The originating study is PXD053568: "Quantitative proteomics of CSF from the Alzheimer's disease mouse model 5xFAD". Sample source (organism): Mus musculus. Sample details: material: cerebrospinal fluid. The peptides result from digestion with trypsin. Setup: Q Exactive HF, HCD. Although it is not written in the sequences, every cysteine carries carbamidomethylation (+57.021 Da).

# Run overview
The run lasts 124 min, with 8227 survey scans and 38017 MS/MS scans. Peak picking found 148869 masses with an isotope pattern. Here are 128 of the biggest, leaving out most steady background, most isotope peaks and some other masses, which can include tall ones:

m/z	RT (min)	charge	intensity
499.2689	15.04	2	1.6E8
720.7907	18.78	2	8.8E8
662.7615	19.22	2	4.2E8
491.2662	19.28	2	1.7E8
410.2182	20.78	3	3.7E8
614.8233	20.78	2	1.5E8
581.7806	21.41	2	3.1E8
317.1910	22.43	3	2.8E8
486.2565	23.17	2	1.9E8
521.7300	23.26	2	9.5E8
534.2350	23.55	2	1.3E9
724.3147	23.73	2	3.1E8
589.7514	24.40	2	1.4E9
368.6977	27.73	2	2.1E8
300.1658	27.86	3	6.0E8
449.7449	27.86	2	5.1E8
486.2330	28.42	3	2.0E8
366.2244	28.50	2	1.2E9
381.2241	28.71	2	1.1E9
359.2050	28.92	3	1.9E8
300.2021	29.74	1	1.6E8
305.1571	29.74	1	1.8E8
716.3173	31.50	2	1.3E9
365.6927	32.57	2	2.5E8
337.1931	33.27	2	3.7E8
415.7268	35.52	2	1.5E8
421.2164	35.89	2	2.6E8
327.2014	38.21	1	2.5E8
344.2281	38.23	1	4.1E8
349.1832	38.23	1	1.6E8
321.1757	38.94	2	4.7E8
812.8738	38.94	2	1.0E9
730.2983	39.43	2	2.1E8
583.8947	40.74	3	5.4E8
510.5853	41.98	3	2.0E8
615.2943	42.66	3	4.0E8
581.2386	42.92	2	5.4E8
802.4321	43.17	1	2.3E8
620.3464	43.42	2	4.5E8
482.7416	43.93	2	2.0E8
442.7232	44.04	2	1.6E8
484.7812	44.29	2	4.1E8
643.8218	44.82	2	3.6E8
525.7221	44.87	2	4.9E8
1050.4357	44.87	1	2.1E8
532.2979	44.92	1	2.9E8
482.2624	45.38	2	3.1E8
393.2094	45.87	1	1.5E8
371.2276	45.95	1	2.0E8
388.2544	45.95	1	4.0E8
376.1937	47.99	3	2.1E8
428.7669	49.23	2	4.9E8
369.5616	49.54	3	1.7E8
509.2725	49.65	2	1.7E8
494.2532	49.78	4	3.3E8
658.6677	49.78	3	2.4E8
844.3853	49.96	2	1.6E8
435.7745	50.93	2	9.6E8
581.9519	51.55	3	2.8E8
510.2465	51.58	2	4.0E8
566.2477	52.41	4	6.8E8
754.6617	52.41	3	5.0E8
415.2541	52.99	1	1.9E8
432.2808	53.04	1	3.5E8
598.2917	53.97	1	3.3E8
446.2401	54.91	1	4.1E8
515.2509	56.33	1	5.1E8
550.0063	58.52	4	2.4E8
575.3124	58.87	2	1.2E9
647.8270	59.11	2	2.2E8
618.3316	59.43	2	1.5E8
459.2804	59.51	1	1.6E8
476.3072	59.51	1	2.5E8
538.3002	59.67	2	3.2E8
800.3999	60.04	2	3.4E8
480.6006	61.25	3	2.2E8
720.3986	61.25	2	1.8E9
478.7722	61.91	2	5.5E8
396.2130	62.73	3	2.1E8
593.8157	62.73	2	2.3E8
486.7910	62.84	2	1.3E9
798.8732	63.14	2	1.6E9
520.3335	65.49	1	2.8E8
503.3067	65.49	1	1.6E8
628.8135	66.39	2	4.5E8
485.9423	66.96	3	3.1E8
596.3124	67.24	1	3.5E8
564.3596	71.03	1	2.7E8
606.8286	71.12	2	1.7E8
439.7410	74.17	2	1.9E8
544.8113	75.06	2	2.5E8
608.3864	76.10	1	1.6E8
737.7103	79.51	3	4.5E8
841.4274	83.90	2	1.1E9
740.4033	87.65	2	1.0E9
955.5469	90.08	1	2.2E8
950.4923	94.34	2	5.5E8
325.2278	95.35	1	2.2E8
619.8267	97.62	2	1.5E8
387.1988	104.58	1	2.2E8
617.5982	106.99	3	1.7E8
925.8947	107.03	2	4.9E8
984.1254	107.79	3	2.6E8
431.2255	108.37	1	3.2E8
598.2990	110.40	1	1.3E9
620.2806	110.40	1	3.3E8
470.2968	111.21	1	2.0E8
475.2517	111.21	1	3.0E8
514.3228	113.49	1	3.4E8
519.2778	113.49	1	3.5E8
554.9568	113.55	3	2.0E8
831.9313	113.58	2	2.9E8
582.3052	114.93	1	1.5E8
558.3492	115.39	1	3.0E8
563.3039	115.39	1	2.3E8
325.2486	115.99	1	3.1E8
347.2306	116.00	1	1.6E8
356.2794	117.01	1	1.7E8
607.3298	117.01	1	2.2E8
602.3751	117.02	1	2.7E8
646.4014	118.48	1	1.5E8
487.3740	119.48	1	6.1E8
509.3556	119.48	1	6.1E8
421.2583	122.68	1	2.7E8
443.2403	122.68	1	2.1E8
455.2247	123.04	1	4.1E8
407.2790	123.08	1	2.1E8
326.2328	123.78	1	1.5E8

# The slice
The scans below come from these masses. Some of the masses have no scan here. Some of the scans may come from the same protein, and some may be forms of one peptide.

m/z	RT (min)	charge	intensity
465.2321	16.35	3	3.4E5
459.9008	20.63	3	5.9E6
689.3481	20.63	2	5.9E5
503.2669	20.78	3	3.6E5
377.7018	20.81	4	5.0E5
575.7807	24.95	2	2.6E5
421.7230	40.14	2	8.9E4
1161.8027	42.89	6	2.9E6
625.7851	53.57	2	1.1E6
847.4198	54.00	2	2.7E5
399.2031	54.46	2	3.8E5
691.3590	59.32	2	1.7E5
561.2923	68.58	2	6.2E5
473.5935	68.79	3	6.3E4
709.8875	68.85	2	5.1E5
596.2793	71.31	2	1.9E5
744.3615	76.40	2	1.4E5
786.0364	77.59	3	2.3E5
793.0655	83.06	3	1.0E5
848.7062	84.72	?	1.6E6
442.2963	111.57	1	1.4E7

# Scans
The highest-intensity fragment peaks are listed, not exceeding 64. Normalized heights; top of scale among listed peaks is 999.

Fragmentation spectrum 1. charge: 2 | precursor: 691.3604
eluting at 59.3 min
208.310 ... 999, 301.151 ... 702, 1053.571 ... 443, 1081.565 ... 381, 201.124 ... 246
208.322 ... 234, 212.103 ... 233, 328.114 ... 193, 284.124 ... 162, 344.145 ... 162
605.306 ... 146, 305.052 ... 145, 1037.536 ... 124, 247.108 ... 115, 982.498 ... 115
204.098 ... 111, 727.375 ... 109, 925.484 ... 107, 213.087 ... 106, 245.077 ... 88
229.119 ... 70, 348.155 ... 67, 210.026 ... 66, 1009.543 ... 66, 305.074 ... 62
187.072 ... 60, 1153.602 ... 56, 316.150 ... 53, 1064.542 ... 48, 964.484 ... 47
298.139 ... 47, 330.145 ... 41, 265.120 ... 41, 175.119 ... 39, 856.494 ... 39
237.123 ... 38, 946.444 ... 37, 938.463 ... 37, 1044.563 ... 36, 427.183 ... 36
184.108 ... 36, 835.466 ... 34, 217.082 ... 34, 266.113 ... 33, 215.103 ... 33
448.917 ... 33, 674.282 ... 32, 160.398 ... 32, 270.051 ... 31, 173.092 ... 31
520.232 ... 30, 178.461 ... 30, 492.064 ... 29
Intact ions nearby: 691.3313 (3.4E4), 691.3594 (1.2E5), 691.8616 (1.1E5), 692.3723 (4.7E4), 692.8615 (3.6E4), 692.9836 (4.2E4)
First choice: DLDINRPGTVPNA
Confidence: near certain
Assignments:
204.098	y2
301.151	y3
925.484	y9
1153.602	y11
229.119	b2
344.145	b3
727.375	b6
982.498	b9
1081.565	b10
187.072	y2-NH3
284.124	y3-NH3
964.484	b9-H2O
1064.542	b10-NH3
201.124	a2
316.150	a3
1053.571	a10

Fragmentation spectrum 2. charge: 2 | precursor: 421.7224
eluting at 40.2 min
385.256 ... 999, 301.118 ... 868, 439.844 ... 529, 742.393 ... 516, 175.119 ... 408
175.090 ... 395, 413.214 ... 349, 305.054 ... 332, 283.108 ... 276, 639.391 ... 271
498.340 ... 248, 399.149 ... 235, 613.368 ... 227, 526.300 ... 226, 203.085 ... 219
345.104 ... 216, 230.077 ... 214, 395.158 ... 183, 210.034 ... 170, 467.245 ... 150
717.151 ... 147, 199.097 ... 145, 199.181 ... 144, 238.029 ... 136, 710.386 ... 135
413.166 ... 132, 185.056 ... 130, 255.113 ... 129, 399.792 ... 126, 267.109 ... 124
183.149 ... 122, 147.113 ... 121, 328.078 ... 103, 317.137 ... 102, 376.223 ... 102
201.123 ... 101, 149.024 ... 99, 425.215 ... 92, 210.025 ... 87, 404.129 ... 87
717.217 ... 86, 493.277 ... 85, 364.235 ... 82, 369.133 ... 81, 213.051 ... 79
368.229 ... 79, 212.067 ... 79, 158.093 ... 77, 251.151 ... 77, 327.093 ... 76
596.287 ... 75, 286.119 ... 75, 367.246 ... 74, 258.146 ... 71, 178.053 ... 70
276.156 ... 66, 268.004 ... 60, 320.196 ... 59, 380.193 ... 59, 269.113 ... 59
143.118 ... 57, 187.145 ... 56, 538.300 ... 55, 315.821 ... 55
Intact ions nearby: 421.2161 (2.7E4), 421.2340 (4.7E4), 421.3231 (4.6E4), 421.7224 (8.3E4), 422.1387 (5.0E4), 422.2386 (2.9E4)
First choice: DNDIPIR
Confidence: very likely
Assignments:
175.119	y1
385.256	y3
498.340	y4
613.368	y5
230.077	b2
345.104	b3
158.093	y1-NH3
367.246	y3-H2O
368.229	y3-NH3
710.386	y6-NH3
212.067	b2-H2O
213.051	b2-NH3
327.093	b3-H2O
328.078	b3-NH3

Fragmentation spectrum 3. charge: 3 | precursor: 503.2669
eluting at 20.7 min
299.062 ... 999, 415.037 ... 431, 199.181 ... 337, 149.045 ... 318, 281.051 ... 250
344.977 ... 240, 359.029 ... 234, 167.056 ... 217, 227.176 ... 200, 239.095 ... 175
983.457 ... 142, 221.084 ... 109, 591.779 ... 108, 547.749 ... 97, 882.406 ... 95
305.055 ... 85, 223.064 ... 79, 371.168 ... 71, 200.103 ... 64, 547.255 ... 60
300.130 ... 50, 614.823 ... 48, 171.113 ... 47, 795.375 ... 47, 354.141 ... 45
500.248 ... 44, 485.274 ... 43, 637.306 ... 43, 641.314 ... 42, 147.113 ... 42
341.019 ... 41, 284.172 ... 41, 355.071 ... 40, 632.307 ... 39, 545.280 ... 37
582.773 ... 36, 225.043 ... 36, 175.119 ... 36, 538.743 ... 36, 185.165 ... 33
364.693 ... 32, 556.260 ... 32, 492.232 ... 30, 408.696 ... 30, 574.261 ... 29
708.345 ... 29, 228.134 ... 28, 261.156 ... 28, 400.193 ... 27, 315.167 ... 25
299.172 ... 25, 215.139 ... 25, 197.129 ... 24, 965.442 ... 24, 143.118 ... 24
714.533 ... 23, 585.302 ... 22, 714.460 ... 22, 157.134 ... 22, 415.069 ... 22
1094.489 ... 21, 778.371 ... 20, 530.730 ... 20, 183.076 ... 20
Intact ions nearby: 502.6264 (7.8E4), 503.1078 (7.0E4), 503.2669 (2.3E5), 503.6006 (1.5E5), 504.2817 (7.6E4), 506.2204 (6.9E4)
First choice: LLVAQTSSAHSEHK
Confidence: near certain
Assignments:
147.113	y1
284.172	y2
500.248	y4
637.306	y5
708.345	y6
795.375	y7
882.406	y8
983.457	y9
492.232	y9(2+)
556.260	y10(2+)
591.779	y11(2+)
641.314	y12(2+)
227.176	b2
965.442	y9-H2O
1094.489	y10-NH3
547.255	y10-H2O(2+)
547.749	y10-NH3(2+)
582.773	y11-H2O(2+)
632.307	y12-H2O(2+)
199.181	a2
299.172	internal VAQ
354.141	internal HSE

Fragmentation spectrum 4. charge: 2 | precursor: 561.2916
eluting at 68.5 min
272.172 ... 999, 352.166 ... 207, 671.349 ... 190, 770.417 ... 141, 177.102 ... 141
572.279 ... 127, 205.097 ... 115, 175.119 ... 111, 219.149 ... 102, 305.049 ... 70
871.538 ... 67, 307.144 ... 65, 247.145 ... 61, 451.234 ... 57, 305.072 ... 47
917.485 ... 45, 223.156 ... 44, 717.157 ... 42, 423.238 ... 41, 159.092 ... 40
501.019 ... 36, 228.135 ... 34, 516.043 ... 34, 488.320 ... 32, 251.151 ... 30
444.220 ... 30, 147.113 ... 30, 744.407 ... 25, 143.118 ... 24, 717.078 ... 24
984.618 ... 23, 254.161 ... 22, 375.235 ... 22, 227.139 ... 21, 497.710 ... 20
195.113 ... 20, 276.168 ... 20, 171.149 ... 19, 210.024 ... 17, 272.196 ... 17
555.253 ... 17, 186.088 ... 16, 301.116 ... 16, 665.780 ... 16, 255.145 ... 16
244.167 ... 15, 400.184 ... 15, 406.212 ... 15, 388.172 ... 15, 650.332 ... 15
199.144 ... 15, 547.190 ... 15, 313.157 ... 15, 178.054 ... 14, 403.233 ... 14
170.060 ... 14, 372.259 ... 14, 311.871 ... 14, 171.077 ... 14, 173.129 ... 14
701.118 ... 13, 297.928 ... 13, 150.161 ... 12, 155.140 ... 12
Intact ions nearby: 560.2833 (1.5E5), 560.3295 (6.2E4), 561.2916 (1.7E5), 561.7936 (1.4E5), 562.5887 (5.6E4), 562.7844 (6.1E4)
First choice: GFFVVQGDPR
Confidence: near certain
Assignments:
175.119	y1
272.172	y2
444.220	y4
572.279	y5
671.349	y6
770.417	y7
917.485	y8
205.097	b2
352.166	b3
451.234	b4
254.161	y2-H2O
255.145	y2-NH3
555.253	y5-NH3
177.102	a2
423.238	a4
171.149	internal VV-CO
186.088	internal QG
199.144	internal VV
219.149	internal FV-CO
228.135	internal VQ
247.145	internal FV
301.116	internal QGD
400.184	internal VQGD

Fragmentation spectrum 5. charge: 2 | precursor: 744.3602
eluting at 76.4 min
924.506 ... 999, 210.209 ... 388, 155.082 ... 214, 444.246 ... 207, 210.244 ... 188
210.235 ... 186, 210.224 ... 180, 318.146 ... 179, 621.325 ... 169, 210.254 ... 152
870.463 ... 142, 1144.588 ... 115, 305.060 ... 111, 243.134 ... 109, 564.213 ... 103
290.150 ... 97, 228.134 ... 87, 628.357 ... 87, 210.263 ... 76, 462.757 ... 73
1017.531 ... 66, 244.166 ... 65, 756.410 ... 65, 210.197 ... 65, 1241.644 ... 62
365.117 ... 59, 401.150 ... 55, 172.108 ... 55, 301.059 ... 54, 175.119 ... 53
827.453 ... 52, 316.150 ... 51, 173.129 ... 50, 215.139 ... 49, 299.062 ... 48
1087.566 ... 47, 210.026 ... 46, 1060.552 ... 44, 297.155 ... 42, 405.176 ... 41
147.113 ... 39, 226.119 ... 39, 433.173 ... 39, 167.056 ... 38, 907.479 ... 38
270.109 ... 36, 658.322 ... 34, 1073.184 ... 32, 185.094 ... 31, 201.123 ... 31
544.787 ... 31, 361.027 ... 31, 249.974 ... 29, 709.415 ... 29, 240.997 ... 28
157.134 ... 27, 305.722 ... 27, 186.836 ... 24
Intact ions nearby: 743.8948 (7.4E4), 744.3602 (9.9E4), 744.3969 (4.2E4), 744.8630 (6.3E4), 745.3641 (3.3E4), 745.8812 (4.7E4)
First choice: MDPGYPAQGPLWR
Confidence: near certain
Assignments:
175.119	y1
628.357	y5
756.410	y6
827.453	y7
924.506	y8
462.757	y8(2+)
1087.566	y9
1144.588	y10
1241.644	y11
621.325	y11(2+)
401.150	b4
564.213	b5
907.479	y8-NH3
270.109	internal DPG
297.155	internal PAQ
318.146	internal PGY
433.173	internal DPGY

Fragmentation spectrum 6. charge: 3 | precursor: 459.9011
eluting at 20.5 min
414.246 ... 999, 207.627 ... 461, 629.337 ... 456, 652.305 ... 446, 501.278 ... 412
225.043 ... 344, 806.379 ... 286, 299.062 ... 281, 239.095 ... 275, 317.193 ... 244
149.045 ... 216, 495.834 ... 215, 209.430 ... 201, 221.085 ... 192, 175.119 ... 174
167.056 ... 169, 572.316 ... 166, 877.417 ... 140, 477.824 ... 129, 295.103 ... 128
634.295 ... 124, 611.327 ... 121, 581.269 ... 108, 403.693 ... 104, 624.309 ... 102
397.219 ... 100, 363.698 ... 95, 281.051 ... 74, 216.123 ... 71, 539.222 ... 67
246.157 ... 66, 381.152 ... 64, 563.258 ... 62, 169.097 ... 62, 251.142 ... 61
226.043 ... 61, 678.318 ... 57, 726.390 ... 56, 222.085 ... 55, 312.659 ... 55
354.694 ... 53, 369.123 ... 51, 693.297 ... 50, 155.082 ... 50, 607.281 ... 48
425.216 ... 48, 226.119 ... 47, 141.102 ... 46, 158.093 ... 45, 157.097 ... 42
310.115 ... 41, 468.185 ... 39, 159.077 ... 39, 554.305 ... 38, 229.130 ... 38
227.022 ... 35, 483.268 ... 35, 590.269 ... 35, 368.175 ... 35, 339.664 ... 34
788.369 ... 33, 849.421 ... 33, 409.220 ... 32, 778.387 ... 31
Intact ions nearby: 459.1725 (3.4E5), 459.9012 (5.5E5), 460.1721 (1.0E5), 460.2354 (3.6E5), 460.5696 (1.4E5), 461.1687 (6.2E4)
First choice: LGTHGDAPGASPAAR
Confidence: near certain
Assignments:
175.119	y1
246.157	y2
317.193	y3
414.246	y4
207.627	y4(2+)
501.278	y5
251.142	y5(2+)
572.316	y6
629.337	y7
726.390	y8
363.698	y8(2+)
409.220	b4
581.269	b6
652.305	b7
806.379	b9
403.693	b9(2+)
877.417	b10
158.093	y1-NH3
229.130	y2-NH3
397.219	y4-NH3
483.268	y5-H2O
554.305	y6-H2O
611.327	y7-H2O
354.694	y8-H2O(2+)
563.258	b6-H2O
634.295	b7-H2O
788.369	b9-H2O
624.309	a7
778.387	a9
849.421	a10
141.102	internal AP-CO
155.082	internal PG
159.077	internal GT
169.097	internal AP
226.119	internal APG
310.115	internal HGD
381.152	internal HGDA

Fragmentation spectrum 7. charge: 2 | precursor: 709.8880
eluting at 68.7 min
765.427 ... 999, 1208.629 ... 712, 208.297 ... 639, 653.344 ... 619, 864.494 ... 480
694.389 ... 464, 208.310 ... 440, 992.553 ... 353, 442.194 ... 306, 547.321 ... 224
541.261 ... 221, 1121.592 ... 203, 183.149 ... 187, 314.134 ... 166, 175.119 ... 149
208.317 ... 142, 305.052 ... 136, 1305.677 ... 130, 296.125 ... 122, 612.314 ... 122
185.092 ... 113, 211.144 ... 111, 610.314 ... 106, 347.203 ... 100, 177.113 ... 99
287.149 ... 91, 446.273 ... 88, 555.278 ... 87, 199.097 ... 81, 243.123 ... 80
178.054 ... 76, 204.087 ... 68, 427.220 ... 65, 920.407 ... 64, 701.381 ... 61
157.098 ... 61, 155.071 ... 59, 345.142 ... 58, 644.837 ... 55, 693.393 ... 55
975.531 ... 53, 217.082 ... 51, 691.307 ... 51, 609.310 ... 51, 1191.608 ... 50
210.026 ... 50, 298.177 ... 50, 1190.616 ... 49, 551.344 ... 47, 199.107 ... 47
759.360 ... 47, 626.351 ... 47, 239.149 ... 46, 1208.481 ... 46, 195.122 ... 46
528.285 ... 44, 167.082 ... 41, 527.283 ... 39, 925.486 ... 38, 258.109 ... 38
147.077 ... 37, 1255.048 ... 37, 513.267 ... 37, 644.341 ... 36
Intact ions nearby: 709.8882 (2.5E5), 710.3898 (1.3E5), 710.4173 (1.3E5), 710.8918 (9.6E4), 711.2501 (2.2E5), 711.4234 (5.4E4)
First choice: IPSEQVAFTVTAR
Confidence: near certain
Assignments:
175.119	y1
347.203	y3
446.273	y4
547.321	y5
694.389	y6
765.427	y7
864.494	y8
992.553	y9
1121.592	y10
1208.629	y11
1305.677	y12
653.344	y12(2+)
211.144	b2
298.177	b3
427.220	b4
555.278	b5
975.531	y9-NH3
1190.616	y11-H2O
1191.608	y11-NH3
644.341	y12-H2O(2+)
644.837	y12-NH3(2+)
183.149	a2
527.283	a5
157.098	internal PS-CO
167.082	internal PS-H2O
185.092	internal PS
217.082	internal SE
258.109	internal EQ
296.125	internal PSE-H2O
314.134	internal PSE
345.142	internal SEQ
442.194	internal PSEQ
541.261	internal PSEQV

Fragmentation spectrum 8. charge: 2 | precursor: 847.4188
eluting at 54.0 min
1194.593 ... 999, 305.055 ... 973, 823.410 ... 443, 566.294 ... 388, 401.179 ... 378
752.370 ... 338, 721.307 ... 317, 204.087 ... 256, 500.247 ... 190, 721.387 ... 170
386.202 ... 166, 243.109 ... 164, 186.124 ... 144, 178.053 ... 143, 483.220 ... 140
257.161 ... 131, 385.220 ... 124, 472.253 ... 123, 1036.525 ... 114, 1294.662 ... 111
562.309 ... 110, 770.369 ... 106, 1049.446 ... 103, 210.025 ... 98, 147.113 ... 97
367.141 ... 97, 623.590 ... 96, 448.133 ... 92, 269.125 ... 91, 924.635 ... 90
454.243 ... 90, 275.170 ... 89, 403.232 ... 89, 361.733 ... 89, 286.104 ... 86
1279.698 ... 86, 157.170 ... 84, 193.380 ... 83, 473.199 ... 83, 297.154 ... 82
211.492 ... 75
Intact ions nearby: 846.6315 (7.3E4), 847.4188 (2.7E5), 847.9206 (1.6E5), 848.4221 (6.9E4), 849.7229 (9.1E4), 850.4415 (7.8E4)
First choice: ASQNVGTNVAWYQQK
Confidence: near certain
Assignments:
147.113	y1
275.170	y2
403.232	y3
566.294	y4
752.370	y5
823.410	y6
1036.525	y8
1194.593	y10
401.179	b4
500.247	b5
257.161	y2-H2O
385.220	y3-H2O
386.202	y3-NH3
269.125	b3-H2O
483.220	b5-NH3
472.253	a5
243.109	internal QN

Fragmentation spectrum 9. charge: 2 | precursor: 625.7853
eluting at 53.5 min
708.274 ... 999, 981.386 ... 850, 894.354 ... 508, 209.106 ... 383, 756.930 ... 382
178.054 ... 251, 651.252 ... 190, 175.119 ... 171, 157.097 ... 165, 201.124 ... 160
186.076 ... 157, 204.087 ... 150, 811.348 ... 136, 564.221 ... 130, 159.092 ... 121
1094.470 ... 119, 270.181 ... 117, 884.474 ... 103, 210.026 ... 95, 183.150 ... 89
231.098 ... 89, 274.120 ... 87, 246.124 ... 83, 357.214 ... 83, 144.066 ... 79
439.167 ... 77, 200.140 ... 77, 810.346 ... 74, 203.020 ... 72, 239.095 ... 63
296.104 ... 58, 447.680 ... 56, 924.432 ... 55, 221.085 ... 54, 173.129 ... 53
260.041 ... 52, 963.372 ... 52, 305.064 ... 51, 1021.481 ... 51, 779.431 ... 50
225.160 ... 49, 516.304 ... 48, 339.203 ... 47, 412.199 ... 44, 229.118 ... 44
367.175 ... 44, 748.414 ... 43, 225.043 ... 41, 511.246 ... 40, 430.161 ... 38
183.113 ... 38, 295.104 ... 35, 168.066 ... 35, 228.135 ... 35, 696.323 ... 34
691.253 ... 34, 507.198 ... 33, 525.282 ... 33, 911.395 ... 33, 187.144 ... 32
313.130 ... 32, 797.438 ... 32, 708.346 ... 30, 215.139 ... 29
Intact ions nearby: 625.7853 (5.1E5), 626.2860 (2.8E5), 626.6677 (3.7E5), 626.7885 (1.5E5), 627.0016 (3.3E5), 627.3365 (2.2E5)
First choice: GVISWGSGCGDR
Confidence: near certain
Assignments:
175.119	y1
507.198	y4
564.221	y5
651.252	y6
708.274	y7
894.354	y8
447.680	y8(2+)
981.386	y9
1094.470	y10
157.097	b2
270.181	b3
357.214	b4
691.253	y7-NH3
439.167	y8-NH3(2+)
963.372	y9-H2O
339.203	b4-H2O
525.282	b5-H2O
173.129	internal IS-CO
183.113	internal IS-H2O
201.124	internal IS
246.124	internal SW-CO
274.120	internal SW
159.092	W immonium

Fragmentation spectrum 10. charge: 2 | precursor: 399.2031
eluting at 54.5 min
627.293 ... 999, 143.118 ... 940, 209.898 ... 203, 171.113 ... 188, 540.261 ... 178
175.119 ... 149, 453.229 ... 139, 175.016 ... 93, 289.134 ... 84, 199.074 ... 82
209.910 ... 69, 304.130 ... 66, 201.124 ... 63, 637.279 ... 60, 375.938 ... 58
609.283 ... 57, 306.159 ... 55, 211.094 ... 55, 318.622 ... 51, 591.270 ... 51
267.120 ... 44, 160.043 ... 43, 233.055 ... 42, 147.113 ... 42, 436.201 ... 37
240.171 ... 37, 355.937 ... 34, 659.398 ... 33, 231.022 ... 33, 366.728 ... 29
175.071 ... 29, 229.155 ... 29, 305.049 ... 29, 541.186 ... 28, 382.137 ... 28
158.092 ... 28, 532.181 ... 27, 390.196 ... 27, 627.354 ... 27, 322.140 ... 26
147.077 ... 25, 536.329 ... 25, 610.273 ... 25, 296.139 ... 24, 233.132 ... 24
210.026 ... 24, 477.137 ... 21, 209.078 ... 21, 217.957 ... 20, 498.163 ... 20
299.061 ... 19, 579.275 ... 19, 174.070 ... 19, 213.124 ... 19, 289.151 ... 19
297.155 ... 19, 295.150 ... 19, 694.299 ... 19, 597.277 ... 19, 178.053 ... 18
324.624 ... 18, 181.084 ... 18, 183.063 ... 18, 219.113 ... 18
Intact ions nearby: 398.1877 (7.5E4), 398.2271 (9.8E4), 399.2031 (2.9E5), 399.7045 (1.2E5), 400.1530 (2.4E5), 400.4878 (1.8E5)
First choice: GLSSFMR
Confidence: near certain
Assignments:
175.119	y1
306.159	y2
453.229	y3
540.261	y4
627.293	y5
171.113	b2
158.092	y1-NH3
289.134	y2-NH3
436.201	y3-NH3
609.283	y5-H2O
143.118	a2
390.196	precursor-H2O(2+)
147.077	internal SS-CO
175.071	internal SS
201.124	internal LS
304.130	internal SSF-H2O
322.140	internal SSF

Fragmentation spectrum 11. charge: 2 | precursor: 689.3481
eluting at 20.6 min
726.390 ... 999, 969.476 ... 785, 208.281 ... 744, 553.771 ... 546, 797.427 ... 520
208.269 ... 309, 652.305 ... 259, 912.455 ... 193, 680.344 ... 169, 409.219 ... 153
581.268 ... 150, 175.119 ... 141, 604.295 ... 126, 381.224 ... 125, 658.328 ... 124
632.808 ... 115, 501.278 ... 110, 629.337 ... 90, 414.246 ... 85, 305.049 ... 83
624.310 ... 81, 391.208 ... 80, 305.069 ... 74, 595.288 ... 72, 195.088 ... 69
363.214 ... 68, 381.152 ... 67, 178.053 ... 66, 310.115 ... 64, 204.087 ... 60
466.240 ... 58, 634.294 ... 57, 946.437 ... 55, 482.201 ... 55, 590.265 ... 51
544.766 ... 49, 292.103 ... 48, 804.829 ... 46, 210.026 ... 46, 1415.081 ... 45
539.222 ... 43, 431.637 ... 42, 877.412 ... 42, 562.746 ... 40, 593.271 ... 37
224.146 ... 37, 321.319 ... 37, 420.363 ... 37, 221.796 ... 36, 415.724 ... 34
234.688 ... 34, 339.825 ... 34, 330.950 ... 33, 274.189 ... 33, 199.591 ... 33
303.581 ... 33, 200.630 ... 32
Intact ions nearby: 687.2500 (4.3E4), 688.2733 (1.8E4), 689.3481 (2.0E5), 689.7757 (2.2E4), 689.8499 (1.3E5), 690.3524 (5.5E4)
Same neutral mass as scan 6, in a different charge state and at about the same time. Shared peaks include scan 6's b6, b7, b10, y1, y4, y5, y7 and y8.
First choice: LGTHGDAPGASPAAR
Confidence: near certain
Assignments:
175.119	y1
414.246	y4
501.278	y5
629.337	y7
726.390	y8
797.427	y9
912.455	y10
969.476	y11
553.771	y12(2+)
604.295	y13(2+)
632.808	y14(2+)
409.219	b4
466.240	b5
581.268	b6
652.305	b7
877.412	b10
544.766	y12-H2O(2+)
595.288	y13-H2O(2+)
391.208	b4-H2O
634.294	b7-H2O
946.437	b11-H2O
381.224	a4
624.310	a7
680.344	precursor-H2O(2+)
195.088	internal HG
310.115	internal HGD
381.152	internal HGDA

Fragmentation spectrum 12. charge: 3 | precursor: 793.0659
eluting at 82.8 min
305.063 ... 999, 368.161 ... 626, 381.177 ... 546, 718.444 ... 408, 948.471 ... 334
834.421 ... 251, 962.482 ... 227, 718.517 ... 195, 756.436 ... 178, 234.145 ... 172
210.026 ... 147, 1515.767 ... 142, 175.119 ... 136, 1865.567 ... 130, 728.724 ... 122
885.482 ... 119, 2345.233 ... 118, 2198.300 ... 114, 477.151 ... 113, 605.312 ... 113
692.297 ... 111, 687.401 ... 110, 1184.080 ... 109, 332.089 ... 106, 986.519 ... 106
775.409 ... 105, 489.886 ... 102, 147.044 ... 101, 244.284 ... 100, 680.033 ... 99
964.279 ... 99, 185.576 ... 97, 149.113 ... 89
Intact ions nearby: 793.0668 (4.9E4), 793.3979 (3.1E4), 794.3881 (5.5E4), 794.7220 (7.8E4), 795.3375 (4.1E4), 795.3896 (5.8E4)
First choice: FGYLPPADPASGQLQTQEELSK via the M+1 peak
Confidence: very likely
Assignments:
234.145	y2
605.312	y5
834.421	y7
962.482	y8
1515.767	y14
948.471	y18(2+)
368.161	b3
381.177	internal PPAD

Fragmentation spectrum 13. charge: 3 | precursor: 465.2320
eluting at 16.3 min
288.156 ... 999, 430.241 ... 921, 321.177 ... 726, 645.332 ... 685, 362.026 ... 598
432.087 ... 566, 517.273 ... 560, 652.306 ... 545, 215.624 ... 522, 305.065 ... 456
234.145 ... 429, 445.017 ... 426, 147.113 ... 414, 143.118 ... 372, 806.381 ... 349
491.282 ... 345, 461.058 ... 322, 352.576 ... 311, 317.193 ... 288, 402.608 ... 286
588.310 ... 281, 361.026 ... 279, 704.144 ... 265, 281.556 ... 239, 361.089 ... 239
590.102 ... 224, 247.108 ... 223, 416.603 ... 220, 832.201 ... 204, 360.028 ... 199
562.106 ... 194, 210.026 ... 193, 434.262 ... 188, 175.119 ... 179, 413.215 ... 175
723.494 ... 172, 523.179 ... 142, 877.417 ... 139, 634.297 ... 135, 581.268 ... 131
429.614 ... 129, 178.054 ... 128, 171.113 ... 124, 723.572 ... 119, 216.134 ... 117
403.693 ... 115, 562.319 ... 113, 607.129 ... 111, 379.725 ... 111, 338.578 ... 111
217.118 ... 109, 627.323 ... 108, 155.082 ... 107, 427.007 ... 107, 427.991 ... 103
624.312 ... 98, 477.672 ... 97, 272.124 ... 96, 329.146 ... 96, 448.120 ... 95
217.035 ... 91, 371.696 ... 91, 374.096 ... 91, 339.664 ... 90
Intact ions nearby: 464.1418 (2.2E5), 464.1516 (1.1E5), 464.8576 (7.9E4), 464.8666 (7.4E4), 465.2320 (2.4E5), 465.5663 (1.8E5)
Relative to scan 11, the neutral mass is about 15.99 Da heavier. Shared peaks include scan 11's b6, b7, b10 and y1. Moved by the same mass: that scan's y4 to 430.241, y5 to 517.273, y7 to 645.332.
First choice: LGTHGDAPGASP[Oxidation]AAR
Confidence: very likely
Assignments:
175.119	y1
317.193	y3
430.241	y4
215.624	y4(2+)
517.273	y5
588.310	y6
645.332	y7
371.696	y8(2+)
171.113	b2
581.268	b6
652.306	b7
806.381	b9
403.693	b9(2+)
877.417	b10
413.215	y4-NH3
627.323	y7-H2O
634.297	b7-H2O
143.118	a2
624.312	a7
272.124	internal ASP[Oxidation]
329.146	internal GASP[Oxidation]

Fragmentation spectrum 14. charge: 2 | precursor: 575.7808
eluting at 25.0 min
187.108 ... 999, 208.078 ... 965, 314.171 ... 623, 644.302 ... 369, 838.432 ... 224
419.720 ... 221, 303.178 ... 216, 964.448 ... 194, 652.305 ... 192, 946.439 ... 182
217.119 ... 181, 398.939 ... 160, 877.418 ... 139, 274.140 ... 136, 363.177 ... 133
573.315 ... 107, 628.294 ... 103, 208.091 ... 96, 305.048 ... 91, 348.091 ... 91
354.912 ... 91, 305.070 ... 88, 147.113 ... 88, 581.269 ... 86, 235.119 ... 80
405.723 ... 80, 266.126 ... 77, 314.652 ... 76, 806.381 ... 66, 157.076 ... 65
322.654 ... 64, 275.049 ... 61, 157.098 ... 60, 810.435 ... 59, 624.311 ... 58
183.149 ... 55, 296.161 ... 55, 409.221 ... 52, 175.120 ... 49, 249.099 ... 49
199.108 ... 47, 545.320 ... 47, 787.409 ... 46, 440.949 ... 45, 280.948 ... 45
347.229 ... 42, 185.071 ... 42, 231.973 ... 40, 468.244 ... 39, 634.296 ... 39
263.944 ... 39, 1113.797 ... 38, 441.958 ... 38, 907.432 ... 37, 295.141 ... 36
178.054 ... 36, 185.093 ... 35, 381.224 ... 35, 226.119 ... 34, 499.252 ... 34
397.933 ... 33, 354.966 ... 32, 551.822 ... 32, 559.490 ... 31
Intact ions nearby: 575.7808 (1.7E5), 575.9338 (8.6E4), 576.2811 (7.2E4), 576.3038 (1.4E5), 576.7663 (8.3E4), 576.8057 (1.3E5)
Against scan 6, this peptide measures about 227.13 Da lighter. Shared peaks include scan 6's b4, b6, b7, b9 and b10. Moved by the same mass: that scan's y4 to 187.108 (y2 here), y5 to 274.140 (y3 here), y8 to 499.252 (y6 here).
First choice: LGTHGDAPGASPA
Confidence: near certain
Assignments:
187.108	y2
274.140	y3
499.252	y6
409.221	b4
581.269	b6
652.305	b7
806.381	b9
877.418	b10
964.448	b11
634.296	b7-H2O
946.439	b11-H2O
381.224	a4
624.311	a7
226.119	internal APG

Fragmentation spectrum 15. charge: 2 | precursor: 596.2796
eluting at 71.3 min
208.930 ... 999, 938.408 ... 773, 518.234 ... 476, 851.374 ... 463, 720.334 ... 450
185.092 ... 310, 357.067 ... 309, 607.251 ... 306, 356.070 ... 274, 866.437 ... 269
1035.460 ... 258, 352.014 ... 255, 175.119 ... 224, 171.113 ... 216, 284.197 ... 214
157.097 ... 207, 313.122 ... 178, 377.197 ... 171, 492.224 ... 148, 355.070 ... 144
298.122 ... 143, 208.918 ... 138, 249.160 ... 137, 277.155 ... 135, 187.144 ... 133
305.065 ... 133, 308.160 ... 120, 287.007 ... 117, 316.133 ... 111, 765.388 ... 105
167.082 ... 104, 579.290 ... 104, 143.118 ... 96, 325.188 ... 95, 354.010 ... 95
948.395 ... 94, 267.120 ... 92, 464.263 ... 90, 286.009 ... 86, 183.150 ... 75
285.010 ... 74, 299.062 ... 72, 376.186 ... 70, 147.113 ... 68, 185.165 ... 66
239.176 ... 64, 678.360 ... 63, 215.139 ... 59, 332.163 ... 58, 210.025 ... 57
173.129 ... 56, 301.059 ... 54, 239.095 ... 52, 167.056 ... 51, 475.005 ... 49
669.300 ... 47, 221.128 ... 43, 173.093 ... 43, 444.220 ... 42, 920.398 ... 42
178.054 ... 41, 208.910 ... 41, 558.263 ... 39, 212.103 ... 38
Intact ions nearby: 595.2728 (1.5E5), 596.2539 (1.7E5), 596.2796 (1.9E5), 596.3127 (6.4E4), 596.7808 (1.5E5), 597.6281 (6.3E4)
First choice: GVPSMLDDAMR
Confidence: near certain
Assignments:
175.119	y1
377.197	y3
492.224	y4
607.251	y5
720.334	y6
851.374	y7
938.408	y8
1035.460	y9
518.234	y9(2+)
157.097	b2
920.398	y8-H2O
298.122	internal PSM-H2O
316.133	internal PSM
332.163	internal SML

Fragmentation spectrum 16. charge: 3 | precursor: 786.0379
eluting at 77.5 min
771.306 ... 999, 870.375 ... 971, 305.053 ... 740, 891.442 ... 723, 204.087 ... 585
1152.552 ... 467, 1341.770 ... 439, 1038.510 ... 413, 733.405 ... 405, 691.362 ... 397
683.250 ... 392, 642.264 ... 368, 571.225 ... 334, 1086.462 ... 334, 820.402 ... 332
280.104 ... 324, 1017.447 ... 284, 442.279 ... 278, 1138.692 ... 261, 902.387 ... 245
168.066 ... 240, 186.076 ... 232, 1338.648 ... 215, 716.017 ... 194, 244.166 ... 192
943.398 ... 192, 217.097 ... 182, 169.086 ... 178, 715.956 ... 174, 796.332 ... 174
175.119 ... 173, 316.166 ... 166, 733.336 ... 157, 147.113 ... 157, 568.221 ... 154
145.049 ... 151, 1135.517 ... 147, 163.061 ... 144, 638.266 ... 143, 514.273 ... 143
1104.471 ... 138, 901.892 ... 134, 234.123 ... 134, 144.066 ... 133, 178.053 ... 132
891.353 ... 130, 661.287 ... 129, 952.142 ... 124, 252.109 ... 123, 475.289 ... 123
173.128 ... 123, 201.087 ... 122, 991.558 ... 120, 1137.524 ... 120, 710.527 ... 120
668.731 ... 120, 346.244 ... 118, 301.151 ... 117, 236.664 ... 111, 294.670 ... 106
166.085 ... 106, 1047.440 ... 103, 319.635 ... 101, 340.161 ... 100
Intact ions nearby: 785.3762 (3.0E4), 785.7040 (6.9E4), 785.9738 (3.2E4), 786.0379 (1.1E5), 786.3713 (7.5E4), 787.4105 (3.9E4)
First choice: unassigned

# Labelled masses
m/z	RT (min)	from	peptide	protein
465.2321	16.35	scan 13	LGTHGDAPGASP[Oxidation]AAR	Sorl1
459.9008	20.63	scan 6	LGTHGDAPGASPAAR	Sorl1
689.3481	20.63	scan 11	LGTHGDAPGASPAAR	Sorl1
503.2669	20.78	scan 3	LLVAQTSSAHSEHK	Cdh4
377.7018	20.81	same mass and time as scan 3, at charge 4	LLVAQTSSAHSEHK	Cdh4
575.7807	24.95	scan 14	LGTHGDAPGASPA	Sorl1
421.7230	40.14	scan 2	DNDIPIR	Cdh4
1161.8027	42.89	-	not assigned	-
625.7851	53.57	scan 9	GVISWGSGCGDR	F12
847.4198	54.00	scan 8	ASQNVGTNVAWYQQK	Igkv6-15
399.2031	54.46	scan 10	GLSSFMR	F12
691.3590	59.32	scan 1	DLDINRPGTVPNA	Ndrg4
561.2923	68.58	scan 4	GFFVVQGDPR	Sorl1
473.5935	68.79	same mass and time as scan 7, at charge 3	IPSEQVAFTVTAR	Cdh4
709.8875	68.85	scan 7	IPSEQVAFTVTAR	Cdh4
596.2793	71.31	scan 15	GVPSMLDDAMR	Mmp17
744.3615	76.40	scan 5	MDPGYPAQGPLWR	Mmp17
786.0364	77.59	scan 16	not assigned	-
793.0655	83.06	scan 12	FGYLPPADPASGQLQTQEELSK via the M+1 peak	Mmp17
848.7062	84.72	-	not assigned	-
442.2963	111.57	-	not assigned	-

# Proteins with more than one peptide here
- Scans 2, 3 and 7: 3 peptides of Cadherin-4 (Cdh4, P39038). These scans cover residues 93-105, 119-132 and 195-201 of its 913 residues.
- Scans 4, 6, 11, 13 and 14: 3 peptides of Sortilin-related receptor (Sorl1, O88307). These scans cover residues 47-56 and 60-74 of its 2215 residues.
- Scans 5, 12 and 15: 3 peptides of Matrix metalloproteinase-17 (Mmp17, Q9R0S3). These scans cover residues 58-79 and 465-488 of its 578 residues.
- Scans 9 and 10: 2 peptides of Coagulation factor XII (F12, Q80YC5). These scans cover residues 348-354 and 564-575 of its 597 residues.